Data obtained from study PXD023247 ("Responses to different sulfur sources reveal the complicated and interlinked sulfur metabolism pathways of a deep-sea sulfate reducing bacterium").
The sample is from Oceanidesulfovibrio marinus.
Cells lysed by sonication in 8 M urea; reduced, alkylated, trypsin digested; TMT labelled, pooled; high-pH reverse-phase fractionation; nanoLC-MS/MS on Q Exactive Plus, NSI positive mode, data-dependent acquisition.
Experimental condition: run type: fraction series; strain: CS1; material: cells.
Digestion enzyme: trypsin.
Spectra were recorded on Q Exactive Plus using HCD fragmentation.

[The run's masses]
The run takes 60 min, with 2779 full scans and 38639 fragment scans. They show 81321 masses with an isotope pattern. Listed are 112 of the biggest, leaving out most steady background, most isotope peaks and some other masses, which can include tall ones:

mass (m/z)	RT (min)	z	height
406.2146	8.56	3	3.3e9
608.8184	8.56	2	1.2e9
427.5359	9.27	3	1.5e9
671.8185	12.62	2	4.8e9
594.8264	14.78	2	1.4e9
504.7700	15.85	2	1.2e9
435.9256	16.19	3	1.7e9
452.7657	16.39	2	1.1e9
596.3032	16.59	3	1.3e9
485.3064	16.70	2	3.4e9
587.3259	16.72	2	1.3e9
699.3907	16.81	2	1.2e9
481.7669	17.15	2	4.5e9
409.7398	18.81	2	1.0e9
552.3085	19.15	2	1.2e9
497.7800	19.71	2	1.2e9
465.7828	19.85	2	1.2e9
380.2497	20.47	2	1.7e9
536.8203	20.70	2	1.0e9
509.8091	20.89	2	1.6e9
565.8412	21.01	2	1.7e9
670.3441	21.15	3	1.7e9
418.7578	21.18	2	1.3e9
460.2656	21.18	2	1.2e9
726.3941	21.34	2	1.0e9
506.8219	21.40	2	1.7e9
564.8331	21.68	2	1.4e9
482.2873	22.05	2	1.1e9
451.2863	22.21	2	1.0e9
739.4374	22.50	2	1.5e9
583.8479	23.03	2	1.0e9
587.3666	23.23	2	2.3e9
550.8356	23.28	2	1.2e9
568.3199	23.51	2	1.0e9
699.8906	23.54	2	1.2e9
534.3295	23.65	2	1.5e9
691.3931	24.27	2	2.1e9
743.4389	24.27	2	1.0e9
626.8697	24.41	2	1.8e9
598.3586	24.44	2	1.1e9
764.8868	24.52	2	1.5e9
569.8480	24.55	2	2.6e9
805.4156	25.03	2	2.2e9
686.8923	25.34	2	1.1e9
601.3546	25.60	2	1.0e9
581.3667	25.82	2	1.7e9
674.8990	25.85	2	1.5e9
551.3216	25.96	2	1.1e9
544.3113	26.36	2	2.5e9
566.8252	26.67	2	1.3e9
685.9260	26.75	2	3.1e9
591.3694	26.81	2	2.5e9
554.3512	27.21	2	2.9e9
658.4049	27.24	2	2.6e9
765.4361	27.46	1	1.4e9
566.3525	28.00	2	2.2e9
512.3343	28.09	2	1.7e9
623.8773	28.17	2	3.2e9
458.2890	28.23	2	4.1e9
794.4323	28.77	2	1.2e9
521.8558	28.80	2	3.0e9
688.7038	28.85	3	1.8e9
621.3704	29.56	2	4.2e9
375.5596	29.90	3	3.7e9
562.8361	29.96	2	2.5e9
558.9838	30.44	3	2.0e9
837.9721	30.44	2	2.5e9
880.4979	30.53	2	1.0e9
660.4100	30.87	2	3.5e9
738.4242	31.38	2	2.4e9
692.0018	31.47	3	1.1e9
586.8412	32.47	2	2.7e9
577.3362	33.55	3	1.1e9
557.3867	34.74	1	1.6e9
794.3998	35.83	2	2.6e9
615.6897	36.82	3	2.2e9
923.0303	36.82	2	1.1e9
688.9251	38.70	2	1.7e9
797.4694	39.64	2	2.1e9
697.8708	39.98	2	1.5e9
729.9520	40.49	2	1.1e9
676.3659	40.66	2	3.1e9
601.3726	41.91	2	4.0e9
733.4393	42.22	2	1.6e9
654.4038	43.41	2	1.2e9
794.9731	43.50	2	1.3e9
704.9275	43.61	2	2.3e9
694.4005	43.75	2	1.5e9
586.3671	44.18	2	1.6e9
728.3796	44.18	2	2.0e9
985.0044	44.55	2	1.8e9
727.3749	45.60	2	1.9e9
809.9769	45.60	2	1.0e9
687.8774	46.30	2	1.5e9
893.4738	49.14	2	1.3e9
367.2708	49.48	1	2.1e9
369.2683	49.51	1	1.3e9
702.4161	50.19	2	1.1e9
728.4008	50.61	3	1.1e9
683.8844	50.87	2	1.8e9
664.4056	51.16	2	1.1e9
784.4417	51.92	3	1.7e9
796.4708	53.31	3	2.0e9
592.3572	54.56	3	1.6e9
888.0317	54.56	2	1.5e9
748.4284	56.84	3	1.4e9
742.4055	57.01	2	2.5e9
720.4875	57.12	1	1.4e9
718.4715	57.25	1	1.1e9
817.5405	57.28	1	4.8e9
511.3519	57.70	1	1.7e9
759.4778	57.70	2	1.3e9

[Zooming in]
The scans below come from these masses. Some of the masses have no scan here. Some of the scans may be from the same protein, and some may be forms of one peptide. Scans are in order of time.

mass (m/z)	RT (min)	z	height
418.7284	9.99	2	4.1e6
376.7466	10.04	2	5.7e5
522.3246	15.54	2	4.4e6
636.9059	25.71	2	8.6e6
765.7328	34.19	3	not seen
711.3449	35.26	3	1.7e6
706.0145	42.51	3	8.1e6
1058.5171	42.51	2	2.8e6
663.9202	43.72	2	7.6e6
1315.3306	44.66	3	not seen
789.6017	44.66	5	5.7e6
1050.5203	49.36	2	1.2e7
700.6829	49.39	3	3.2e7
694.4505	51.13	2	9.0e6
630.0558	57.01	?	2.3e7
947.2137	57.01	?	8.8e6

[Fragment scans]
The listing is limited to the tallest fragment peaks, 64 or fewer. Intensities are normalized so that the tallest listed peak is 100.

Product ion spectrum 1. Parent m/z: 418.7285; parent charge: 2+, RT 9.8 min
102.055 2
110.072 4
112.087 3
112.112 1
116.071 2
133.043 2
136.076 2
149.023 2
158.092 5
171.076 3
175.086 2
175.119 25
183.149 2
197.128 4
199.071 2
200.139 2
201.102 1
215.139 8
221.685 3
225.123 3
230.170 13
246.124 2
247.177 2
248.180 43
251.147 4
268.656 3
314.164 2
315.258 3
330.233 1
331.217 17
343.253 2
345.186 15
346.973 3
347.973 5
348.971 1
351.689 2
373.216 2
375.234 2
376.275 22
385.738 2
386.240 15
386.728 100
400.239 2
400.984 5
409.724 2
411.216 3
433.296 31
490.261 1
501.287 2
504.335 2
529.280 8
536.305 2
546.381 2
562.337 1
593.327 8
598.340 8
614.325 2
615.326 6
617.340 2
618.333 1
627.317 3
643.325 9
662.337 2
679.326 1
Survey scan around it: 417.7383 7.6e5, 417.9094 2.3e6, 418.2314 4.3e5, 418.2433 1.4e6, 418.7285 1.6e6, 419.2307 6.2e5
Fragment matches: none made
Potential peptides: no confident match

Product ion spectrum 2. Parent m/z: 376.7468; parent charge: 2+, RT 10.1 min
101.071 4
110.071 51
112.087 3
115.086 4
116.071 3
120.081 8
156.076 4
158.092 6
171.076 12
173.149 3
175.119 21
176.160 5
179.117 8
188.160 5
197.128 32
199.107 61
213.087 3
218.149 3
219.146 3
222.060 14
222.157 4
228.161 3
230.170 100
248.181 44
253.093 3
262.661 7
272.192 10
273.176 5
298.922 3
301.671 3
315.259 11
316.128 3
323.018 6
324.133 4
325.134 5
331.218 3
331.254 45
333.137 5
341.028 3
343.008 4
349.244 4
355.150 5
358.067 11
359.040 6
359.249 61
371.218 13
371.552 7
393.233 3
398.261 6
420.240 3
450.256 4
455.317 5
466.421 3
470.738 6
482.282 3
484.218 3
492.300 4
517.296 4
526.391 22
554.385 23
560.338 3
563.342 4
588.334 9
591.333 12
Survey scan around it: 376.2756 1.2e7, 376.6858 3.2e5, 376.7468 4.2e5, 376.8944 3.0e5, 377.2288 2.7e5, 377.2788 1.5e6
Fragment matches: none made
Potential peptides: none found

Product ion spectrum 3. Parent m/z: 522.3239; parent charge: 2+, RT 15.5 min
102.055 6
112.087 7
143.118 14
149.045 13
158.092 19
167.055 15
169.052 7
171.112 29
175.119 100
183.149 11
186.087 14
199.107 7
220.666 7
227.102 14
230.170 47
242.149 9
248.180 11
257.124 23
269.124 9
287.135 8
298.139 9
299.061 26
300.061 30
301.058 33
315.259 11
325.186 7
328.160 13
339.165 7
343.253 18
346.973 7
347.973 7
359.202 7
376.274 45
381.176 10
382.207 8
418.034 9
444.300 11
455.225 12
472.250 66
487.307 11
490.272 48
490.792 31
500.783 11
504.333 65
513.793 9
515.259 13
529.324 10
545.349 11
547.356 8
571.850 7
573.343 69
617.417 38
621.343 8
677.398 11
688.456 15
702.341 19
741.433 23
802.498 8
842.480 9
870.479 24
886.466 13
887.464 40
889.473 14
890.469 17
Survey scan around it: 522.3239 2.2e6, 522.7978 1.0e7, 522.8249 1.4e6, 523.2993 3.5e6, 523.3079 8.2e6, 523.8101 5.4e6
Fragment matches: y1+ +K(+229.16) (376.274), y2+ +Q (504.333), y3+ +L (617.417), y4+ +A (688.456), y5+ +N (802.498), b2+ +VA (171.112), b3+ +A (242.149), y2-NH3+ (487.307), b4-NH3+ (339.165), a2+ (143.118), whole tag (230.170)
Potential peptides:
- VAANALQK(+229.16)	0.99
From: Indolepyruvate oxidoreductase subunit IorA (iorA, A0ABX6NCR0)

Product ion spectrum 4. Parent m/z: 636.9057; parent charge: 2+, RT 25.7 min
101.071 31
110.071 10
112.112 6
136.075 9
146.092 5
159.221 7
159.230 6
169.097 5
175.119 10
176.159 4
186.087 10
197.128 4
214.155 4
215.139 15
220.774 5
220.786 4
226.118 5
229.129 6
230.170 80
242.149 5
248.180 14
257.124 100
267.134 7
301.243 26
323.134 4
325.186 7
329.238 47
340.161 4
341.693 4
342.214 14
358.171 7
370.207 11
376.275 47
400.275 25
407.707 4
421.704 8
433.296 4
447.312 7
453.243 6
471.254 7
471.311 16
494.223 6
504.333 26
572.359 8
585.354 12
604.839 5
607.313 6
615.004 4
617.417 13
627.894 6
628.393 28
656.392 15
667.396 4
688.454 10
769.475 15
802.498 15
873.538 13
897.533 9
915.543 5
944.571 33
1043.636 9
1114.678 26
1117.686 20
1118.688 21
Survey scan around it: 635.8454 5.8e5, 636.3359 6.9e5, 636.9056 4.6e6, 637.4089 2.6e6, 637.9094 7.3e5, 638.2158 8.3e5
Against scan 3, the neutral mass is about 229.16 Da heavier. The peaks in common include that scan's y1+, y2+, y3+, y4+ and y5+. Moved by the same mass: that scan's b2+ to 400.275, b3+ to 471.311.
Fragment matches: y1+ +K(+229.16) (376.275), y2+ +Q (504.333), y3+ +L (617.417), y4+ +A (688.454), y5+ +N (802.498), y6+ +A (873.538), y7+ +A (944.571), b1+ +(+229.16)-V (329.238), b2+ +A (400.275), b3+ +A (471.311), b4+ +N (585.354), b5+ +A (656.392), b6+ +L (769.475), b7+ +Q (897.533), a1+ (301.243), precursor-H2O++ (627.894), precursor-NH3++ (628.393), internal-AAN (257.124), internal-ANAL (370.207), imm(Q) (101.071), whole tag (230.170)
Potential peptides:
- (+229.16)-VAANALQK(+229.16)	0.99
From: Indolepyruvate oxidoreductase subunit IorA (iorA, A0ABX6NCR0)

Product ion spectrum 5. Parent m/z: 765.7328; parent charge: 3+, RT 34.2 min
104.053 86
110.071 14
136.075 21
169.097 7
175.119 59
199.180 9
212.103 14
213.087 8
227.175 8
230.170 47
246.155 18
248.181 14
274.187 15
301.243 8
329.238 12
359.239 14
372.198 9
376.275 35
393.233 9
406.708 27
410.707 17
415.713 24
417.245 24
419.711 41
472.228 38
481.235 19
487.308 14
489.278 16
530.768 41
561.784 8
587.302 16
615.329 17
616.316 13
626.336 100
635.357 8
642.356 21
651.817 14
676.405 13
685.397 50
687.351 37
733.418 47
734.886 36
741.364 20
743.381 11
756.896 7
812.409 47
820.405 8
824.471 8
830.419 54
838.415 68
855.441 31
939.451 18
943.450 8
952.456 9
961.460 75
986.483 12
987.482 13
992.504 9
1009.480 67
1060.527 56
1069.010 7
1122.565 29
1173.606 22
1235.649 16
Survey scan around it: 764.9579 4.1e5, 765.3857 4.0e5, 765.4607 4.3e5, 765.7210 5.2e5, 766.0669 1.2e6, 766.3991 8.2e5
Fragment matches: y1+ +R (175.119), y2+ +V (274.187), y4+ +TN (489.278), y5+ +H (626.336), y6+ +N(+0.98) (741.364), y7+ +P (838.415), y7++ (419.711), y8+ +N (952.456), y9+ +G (1009.480), y10+ +L (1122.565), y10++ (561.784), y11+ +L (1235.649), b4+ (615.329), b6+ +AG (743.381), b7+ +S (830.419), b8+ +M (961.460), b9+ +V (1060.527), b10+ +L (1173.606), y7-H2O+ (820.405), y7-H2O++ (410.707), b7-H2O+ (812.409), b8-H2O+ (943.450), internal-LL-CO (199.180), internal-NP (212.103), internal-PN(+0.98) (213.087), internal-LL (227.175), imm(M) (104.053), imm(H) (110.071), whole tag (230.170)
Potential peptides:
- (+229.16)-NGVDAGSMVLLGNPN(+0.98)HTNVR	0.99
From: Phosphomethylpyrimidine synthase (thiC, A0ABX6NIP5)

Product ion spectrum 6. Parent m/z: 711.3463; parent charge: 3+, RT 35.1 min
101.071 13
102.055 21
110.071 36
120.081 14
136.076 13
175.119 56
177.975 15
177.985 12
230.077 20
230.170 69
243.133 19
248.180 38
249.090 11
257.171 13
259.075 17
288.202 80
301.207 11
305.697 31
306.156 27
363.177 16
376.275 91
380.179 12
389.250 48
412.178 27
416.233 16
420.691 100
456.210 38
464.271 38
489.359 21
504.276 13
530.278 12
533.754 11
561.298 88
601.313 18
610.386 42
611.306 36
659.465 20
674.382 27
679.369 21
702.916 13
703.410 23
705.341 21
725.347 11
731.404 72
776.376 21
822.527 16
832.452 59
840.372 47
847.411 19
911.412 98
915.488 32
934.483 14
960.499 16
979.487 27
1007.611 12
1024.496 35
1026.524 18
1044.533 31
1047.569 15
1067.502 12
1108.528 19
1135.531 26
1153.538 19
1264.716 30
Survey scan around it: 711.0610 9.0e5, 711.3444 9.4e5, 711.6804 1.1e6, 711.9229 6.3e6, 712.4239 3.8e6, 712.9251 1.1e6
Fragment matches: y1+ +R (175.119), y2+ +I (288.202), y3+ +T (389.250), y4+ +D (504.276), y5+ +G (561.298), y6+ +L (674.382), y7+ +G (731.404), y8+ +T (832.452), y9+ +M(+15.99) (979.487), y10+ +E (1108.528), b1+ +(+229.16)-A (301.207), b2+ +Y (464.271), b3+ +M(+15.99) (611.306), b4+ +N (725.347), b5+ +D (840.372), b6+ +A (911.412), b7+ +L (1024.496), b8+ +E (1153.538), y9-CH4SO+ (915.488), y10-CH4SO+ (1044.533), b5-CH4SO+ (776.376), b6-CH4SO+ (847.411), b7-CH4SO+ (960.499), b8-H2O+ (1135.531), precursor-H2O+++ (705.341), internal-ND (230.077), internal-LE (243.133), internal-M(+15.99)T (249.090), imm(E) (102.055), imm(Y) (136.076), whole tag (230.170)
Potential peptides:
- (+229.16)-AYM(+15.99)NDALEM(+15.99)TGLGDTIR	0.99
From: Indolepyruvate oxidoreductase subunit IorA (iorA, A0ABX6NCR0)
Apparently also in the isolation window: (+229.16)-GENAYGLLK(+229.16) (2+, m/z 711.92): y1+ (376.275), b2+ (416.233), y2+ (489.359), b3+ (530.278), b4+ (601.313), y4+ (659.465), y5+ (822.527), b7+ (934.483), y7+ (1007.611), b8+ (1047.569)

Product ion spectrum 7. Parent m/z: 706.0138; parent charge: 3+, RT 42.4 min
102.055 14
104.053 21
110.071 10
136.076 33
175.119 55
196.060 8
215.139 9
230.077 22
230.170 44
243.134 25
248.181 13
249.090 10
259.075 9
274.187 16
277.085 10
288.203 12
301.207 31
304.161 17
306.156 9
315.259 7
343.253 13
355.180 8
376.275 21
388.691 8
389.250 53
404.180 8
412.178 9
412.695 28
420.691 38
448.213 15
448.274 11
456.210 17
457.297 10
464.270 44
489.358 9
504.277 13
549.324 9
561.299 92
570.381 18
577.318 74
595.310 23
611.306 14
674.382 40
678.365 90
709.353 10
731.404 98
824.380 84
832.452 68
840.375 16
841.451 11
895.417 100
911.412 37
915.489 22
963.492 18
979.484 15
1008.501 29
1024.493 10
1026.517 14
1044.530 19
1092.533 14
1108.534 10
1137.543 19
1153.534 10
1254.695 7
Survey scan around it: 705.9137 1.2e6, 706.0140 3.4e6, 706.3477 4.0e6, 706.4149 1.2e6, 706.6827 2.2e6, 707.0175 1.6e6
Against scan 6, the neutral mass is about 16.00 Da lighter. The peaks in common include that scan's y3+, y4+, y5+, y6+, y7+, y8+, y9+ and y10+. Moved by the same mass: scan 6's b3+ to 595.310, b4+ to 709.353, b5+ to 824.380, b6+ to 895.417, b7+ to 1008.501.
Fragment matches: y1+ +R (175.119), y2+ +I (288.203), y3+ +T (389.250), y4+ +D (504.277), y5+ +G (561.299), y6+ +L (674.382), y7+ +G (731.404), y8+ +T (832.452), y9+ +M(+15.99) (979.484), y10+ +E (1108.534), y11++ +L (611.306), b1+ +(+229.16)-A (301.207), b2+ +Y (464.270), b3+ +M (595.310), b4+ +N (709.353), b5+ +D (824.380), b6+ +A (895.417), b7+ +L (1008.501), b8+ +E (1137.543), y9-CH4SO+ (915.489), y10-CH4SO+ (1044.530), internal-TI (215.139), internal-ND (230.077), internal-LE (243.134), internal-M(+15.99)T (249.090), internal-EM(+15.99)-H2O (259.075), internal-EM(+15.99) (277.085), imm(E) (102.055), imm(M) (104.053), imm(Y) (136.076), whole tag (230.170)
Potential peptides:
- (+229.16)-AYMNDALEM(+15.99)TGLGDTIR	0.98
From: Indolepyruvate oxidoreductase subunit IorA (iorA, A0ABX6NCR0)

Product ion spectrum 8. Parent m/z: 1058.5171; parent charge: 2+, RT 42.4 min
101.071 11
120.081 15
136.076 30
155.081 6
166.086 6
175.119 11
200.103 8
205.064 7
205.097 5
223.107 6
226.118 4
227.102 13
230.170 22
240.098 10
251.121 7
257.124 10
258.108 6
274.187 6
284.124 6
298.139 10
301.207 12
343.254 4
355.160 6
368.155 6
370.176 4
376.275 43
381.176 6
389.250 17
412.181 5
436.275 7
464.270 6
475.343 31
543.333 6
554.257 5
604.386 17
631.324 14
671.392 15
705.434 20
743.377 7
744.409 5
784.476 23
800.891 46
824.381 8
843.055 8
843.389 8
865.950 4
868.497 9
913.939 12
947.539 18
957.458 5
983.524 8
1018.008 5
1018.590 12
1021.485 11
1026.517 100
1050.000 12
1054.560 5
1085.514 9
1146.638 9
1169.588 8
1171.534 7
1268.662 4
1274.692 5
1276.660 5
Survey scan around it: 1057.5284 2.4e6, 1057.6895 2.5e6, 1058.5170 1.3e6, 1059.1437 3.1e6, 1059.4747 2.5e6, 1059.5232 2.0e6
The same neutral mass as scan 7, in a different charge state and at about the same time. Recurring here: that scan's b1+, b2+, b5+, y1+ and y3+.
Fragment matches: y1+ +R (175.119), y3+ +TI (389.250), b1+ +(+229.16)-A (301.207), b2+ +Y (464.270), b5+ +MND (824.381), a2+ (436.275), precursor-CH4SO++ (1026.517), precursor-NH3++ (1050.000), imm(Y) (136.076), whole tag (230.170)
Potential peptides:
- (+229.16)-AYMNDALEM(+15.99)TGLGDTIR	0.55
- (+229.16)-AYM(+15.99)NDALEMTGLGDTIR	0.30
From: Indolepyruvate oxidoreductase subunit IorA (iorA, A0ABX6NCR0)

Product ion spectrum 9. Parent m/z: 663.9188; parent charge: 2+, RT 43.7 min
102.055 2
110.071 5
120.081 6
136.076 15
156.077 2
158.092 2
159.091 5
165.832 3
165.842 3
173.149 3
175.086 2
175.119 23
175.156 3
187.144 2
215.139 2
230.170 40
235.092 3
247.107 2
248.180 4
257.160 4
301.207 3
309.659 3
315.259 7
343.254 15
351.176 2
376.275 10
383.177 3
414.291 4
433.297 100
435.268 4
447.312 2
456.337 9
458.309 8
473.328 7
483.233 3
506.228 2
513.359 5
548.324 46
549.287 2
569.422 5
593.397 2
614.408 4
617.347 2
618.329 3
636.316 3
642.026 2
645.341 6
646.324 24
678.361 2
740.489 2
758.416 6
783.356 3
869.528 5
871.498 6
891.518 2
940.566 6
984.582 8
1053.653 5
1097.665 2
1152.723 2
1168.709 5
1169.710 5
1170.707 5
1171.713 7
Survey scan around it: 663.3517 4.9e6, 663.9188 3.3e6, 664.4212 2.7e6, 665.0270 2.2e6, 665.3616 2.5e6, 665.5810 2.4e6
Fragment matches: y1+ +R (175.119), y4+ +AIV (458.309), y7+ +GNE (758.416), y8+ +L (871.498), y9+ +L (984.582), b1+ +(+229.16)-L (343.254), b2+ +L (456.337), b3+ +L (569.422), b5+ +GN (740.489), b6+ +E (869.528), b7+ +A (940.566), b8+ +I (1053.653), b9+ +V (1152.723), y1-NH3+ (158.092), y2-NH3+ (257.160), a1+ (315.259), imm(E) (102.055), whole tag (230.170)
Potential peptides:
- (+229.16)-LLLGNEAIVR	0.99
From: Indolepyruvate oxidoreductase subunit IorA (iorA, A0ABX6NCR0)

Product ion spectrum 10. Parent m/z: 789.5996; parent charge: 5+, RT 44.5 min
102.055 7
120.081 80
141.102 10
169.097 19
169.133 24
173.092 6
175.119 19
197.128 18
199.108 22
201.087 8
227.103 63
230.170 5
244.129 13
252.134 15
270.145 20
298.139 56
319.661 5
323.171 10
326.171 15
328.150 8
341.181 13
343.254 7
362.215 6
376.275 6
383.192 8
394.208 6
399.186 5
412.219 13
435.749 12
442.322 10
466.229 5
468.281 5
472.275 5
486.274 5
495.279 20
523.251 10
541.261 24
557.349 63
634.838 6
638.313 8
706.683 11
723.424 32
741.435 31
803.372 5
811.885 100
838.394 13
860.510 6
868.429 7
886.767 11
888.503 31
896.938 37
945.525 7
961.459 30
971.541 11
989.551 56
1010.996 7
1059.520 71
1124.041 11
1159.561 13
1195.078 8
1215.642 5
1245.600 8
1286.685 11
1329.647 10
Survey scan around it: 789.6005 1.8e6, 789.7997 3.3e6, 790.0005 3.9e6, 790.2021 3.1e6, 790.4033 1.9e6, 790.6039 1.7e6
Fragment matches: y1+ +R (175.119), y14++ (811.885), y15++ +L (868.429), y16++ +G (896.938), y17++ +E (961.459), y18++ +V (1010.996), y19++ +P (1059.520), y19+++ (706.683), y20++ +E (1124.041), y21++ +A (1159.561), y22++ +A (1195.078), y23++ +T (1245.600), y25++ +PA (1329.647), y25+++ (886.767), b1+ +(+229.16)-L (343.254), b2+ +V (442.322), b3+ +D (557.349), b5+ +PS (741.435), b6+ +F (888.503), b7+ +T (989.551), b9+ +PE (1215.642), b10+ +A (1286.685), y14-NH3++ (803.372), b5-H2O+ (723.424), b7-H2O+ (971.541), a6+ (860.510), internal-AP-CO (141.102), internal-AP (169.097), internal-PV-CO (169.133), internal-AT (173.092), internal-PV (197.128), internal-TP (199.108), internal-EA (201.087), internal-PE (227.103), internal-ATA (244.129), internal-PAT-H2O (252.134), internal-PAT (270.145), internal-PEA (298.139), internal-EPV (326.171), internal-TPE (328.150), internal-APAT (341.181), internal-PVEG (383.192), internal-VDPS (399.186), internal-PATAA (412.219), internal-PEAPA (466.229), internal-PATAAE (541.261), imm(E) (102.055), imm(F) (120.081), whole tag (230.170)
Potential peptides:
- (+229.16)-LVDPSFTPEAPATAAEPVEGLPTRPPNLC(+57.02)AGC(+57.02)SHR	0.99
From: Indolepyruvate oxidoreductase subunit IorA (iorA, A0ABX6NCR0)

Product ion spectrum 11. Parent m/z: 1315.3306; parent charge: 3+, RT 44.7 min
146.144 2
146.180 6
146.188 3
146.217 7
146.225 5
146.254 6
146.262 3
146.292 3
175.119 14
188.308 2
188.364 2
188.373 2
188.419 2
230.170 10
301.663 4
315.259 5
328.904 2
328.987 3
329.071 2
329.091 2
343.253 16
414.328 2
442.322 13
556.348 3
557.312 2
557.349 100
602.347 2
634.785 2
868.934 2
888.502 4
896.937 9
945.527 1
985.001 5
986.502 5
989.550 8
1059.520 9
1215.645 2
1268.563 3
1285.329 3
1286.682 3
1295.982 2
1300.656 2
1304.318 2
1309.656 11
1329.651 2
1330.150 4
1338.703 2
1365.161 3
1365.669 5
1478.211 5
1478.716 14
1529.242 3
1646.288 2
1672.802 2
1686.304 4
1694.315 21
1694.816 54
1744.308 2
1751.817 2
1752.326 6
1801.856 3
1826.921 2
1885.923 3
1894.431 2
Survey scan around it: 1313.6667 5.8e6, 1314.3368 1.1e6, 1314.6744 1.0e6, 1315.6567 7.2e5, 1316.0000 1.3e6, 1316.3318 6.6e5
Same neutral mass as scan 10, in a different charge state and at about the same time. Recurring here: that scan's b6+, b7+, b9+, b10+, y1+, y16++, y19++ and y25++.
Fragment matches: y1+ +R (175.119), y11+ (1268.563), y11++ (634.785), y16++ (896.937), y19++ +PVE (1059.520), y25++ (1329.651), y26++ +A (1365.161), y28++ +PE (1478.211), y32++ (1694.315), y33++ +D (1751.817), b1+ +(+229.16)-L (343.253), b2+ +V (442.322), b3+ +D (557.349), b6+ +PSF (888.502), b7+ +T (989.550), b9+ +PE (1215.645), b10+ +A (1286.682), b16+ (1826.921), b24++ (1338.703), a1+ (315.259), a2+ (414.328), precursor-NH3+++ (1309.656), whole tag (230.170), y25++ isotope (1330.150), y26++ isotope (1365.669), y28++ isotope (1478.716), y32++ isotope (1694.816), y33++ isotope (1752.326)
Potential peptides:
- (+229.16)-LVDPSFTPEAPATAAEPVEGLPTRPPNLC(+57.02)AGC(+57.02)SHR	0.90
From: Indolepyruvate oxidoreductase subunit IorA (iorA, A0ABX6NCR0)

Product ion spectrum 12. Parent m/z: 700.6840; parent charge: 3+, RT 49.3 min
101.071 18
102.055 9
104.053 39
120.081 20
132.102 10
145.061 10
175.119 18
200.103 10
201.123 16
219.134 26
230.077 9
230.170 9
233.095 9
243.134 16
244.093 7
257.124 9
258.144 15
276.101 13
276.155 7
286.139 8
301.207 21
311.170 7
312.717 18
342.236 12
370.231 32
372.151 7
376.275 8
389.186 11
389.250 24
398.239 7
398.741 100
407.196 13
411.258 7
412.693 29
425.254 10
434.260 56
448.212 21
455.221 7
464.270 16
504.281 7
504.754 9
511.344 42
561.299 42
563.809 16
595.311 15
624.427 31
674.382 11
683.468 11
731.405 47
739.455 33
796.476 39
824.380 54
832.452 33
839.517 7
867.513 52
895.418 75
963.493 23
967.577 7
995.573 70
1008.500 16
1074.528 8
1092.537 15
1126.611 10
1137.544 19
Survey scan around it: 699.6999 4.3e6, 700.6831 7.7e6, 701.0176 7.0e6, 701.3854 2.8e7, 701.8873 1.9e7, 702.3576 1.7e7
Against scan 7, this peptide measures about 15.99 Da lighter. Shared peaks include that scan's b8+, y1+, y3+, y4+, y5+, y6+, y7+ and y8+. Shifted by that mass: scan 7's y9+ to 963.493, y10+ to 1092.537.
Fragment matches: y1+ +R (175.119), y3+ +TI (389.250), y4+ +D (504.281), y5+ +G (561.299), y6+ +L (674.382), y7+ +G (731.405), y8+ +T (832.452), y9+ +M (963.493), y10+ +E (1092.537), b1+ +(+229.16)-A (301.207), b2+ +Y (464.270), b3+ +M (595.311), b5+ +ND (824.380), b6+ +A (895.418), b7+ +L (1008.500), b8+ +E (1137.544), y10-H2O+ (1074.528), internal-LGD (286.139), imm(E) (102.055), imm(M) (104.053), whole tag (230.170)
Potential peptides:
- (+229.16)-AYMNDALEMTGLGDTIR	0.99
From: Indolepyruvate oxidoreductase subunit IorA (iorA, A0ABX6NCR0)

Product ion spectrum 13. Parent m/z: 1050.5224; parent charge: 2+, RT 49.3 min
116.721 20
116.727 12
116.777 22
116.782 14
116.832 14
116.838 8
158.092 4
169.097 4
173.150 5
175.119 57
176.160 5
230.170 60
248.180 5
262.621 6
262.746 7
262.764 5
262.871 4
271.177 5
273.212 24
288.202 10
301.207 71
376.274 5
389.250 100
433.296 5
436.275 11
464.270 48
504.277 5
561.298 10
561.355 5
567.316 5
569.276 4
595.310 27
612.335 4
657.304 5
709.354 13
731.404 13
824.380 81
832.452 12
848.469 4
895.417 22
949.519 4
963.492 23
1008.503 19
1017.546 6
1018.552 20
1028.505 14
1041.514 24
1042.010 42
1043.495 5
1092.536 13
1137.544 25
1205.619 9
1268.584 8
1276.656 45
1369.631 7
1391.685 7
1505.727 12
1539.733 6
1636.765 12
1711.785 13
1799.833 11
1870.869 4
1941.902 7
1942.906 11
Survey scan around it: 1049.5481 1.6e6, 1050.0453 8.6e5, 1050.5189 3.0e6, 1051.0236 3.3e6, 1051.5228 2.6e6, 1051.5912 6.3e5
The same neutral mass as scan 12, in a different charge state and at about the same time. Shared peaks include that scan's y1+, y3+, y4+, y5+, y7+, y8+, y9+ and y10+.
Fragment matches: y1+ +R (175.119), y2+ +I (288.202), y3+ +T (389.250), y4+ +D (504.277), y5+ +G (561.298), y7+ +GL (731.404), y8+ +T (832.452), y9+ +M (963.492), y10+ +E (1092.536), y11+ +L (1205.619), y12+ +A (1276.656), y13+ +D (1391.685), y14+ +N (1505.727), y15+ +M (1636.765), y16+ +Y (1799.833), b1+ +(+229.16)-A (301.207), b2+ +Y (464.270), b3+ +M (595.310), b4+ +N (709.354), b5+ +D (824.380), b6+ +A (895.417), b7+ +L (1008.503), b8+ +E (1137.544), b9+ +M (1268.584), b10+ +T (1369.631), b12+ +GL (1539.733), b14+ +GD (1711.785), y1-NH3+ (158.092), y2-NH3+ (271.177), a1+ (273.212), a2+ (436.275), a3+ (567.316), precursor-H2O++ (1041.514), precursor-NH3++ (1042.010), whole tag (230.170)
Potential peptides:
- (+229.16)-AYMNDALEMTGLGDTIR	0.99
From: Indolepyruvate oxidoreductase subunit IorA (iorA, A0ABX6NCR0)

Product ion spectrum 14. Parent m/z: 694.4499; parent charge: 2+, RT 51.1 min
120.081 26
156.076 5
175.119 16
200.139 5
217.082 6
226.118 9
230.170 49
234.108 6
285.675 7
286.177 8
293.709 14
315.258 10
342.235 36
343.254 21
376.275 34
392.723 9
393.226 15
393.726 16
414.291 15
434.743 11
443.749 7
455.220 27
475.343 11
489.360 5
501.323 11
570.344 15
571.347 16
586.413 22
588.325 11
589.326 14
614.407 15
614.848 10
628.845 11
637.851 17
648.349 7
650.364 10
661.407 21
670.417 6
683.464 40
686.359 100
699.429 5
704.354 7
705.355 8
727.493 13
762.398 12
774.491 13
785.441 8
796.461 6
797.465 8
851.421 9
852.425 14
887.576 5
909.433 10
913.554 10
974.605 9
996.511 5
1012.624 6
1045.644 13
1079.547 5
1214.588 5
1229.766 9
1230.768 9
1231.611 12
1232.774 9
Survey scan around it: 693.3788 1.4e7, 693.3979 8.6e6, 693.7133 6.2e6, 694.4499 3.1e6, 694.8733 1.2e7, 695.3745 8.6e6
Fragment matches: y1+ +K(+229.16) (376.275), y2+ +V (475.343), y4+ +GE (661.407), y5+ +L (774.491), y6+ +L (887.576), y7+ +S (974.605), y8+ +A (1045.644), b1+ +(+229.16)-L (343.254), b2+ +A (414.291), b3+ +S (501.323), b4+ +L (614.407), b5+ +L (727.493), b7+ +GE (913.554), b8+ +V (1012.624), a1+ (315.258), whole tag (230.170)
Potential peptides:
- (+229.16)-LASLLGEVK(+229.16)	0.99
From: Indolepyruvate oxidoreductase subunit IorA (iorA, A0ABX6NCR0)
Apparently also in the isolation window: (+229.16)-GFVDNM(+15.99)VAGGGFPPIK(+229.16) (3+, m/z 694.05): y2+ (489.360), y3+ (586.413), y4+ (683.464), b5+ (762.398), b6+ (909.433)

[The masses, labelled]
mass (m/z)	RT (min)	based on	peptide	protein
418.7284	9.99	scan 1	unknown	-
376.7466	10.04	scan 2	unknown	-
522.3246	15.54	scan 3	VAANALQK(+229.16)	iorA
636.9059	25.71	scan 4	(+229.16)-VAANALQK(+229.16)	iorA
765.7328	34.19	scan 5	(+229.16)-NGVDAGSMVLLGNPN(+0.98)HTNVR	thiC
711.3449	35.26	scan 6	(+229.16)-AYM(+15.99)NDALEM(+15.99)TGLGDTIR	iorA
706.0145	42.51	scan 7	(+229.16)-AYMNDALEM(+15.99)TGLGDTIR	iorA
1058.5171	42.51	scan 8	(+229.16)-AYMNDALEM(+15.99)TGLGDTIR (site uncertain)	iorA
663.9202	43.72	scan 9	(+229.16)-LLLGNEAIVR	iorA
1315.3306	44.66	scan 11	(+229.16)-LVDPSFTPEAPATAAEPVEGLPTRPPNLC(+57.02)AGC(+57.02)SHR	iorA
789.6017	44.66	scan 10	(+229.16)-LVDPSFTPEAPATAAEPVEGLPTRPPNLC(+57.02)AGC(+57.02)SHR	iorA
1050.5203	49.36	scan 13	(+229.16)-AYMNDALEMTGLGDTIR	iorA
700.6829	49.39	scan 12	(+229.16)-AYMNDALEMTGLGDTIR	iorA
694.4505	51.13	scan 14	(+229.16)-LASLLGEVK(+229.16)	iorA
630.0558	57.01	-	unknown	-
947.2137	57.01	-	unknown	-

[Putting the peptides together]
- Scans 3, 4, 6, 7, 8, 9, 10, 11, 12, 13 and 14: 5 peptides of Indolepyruvate oxidoreductase subunit IorA (iorA, A0ABX6NCR0). These scans cover residues 15-24, 260-276, 291-299 and 357-399 of its 640 residues.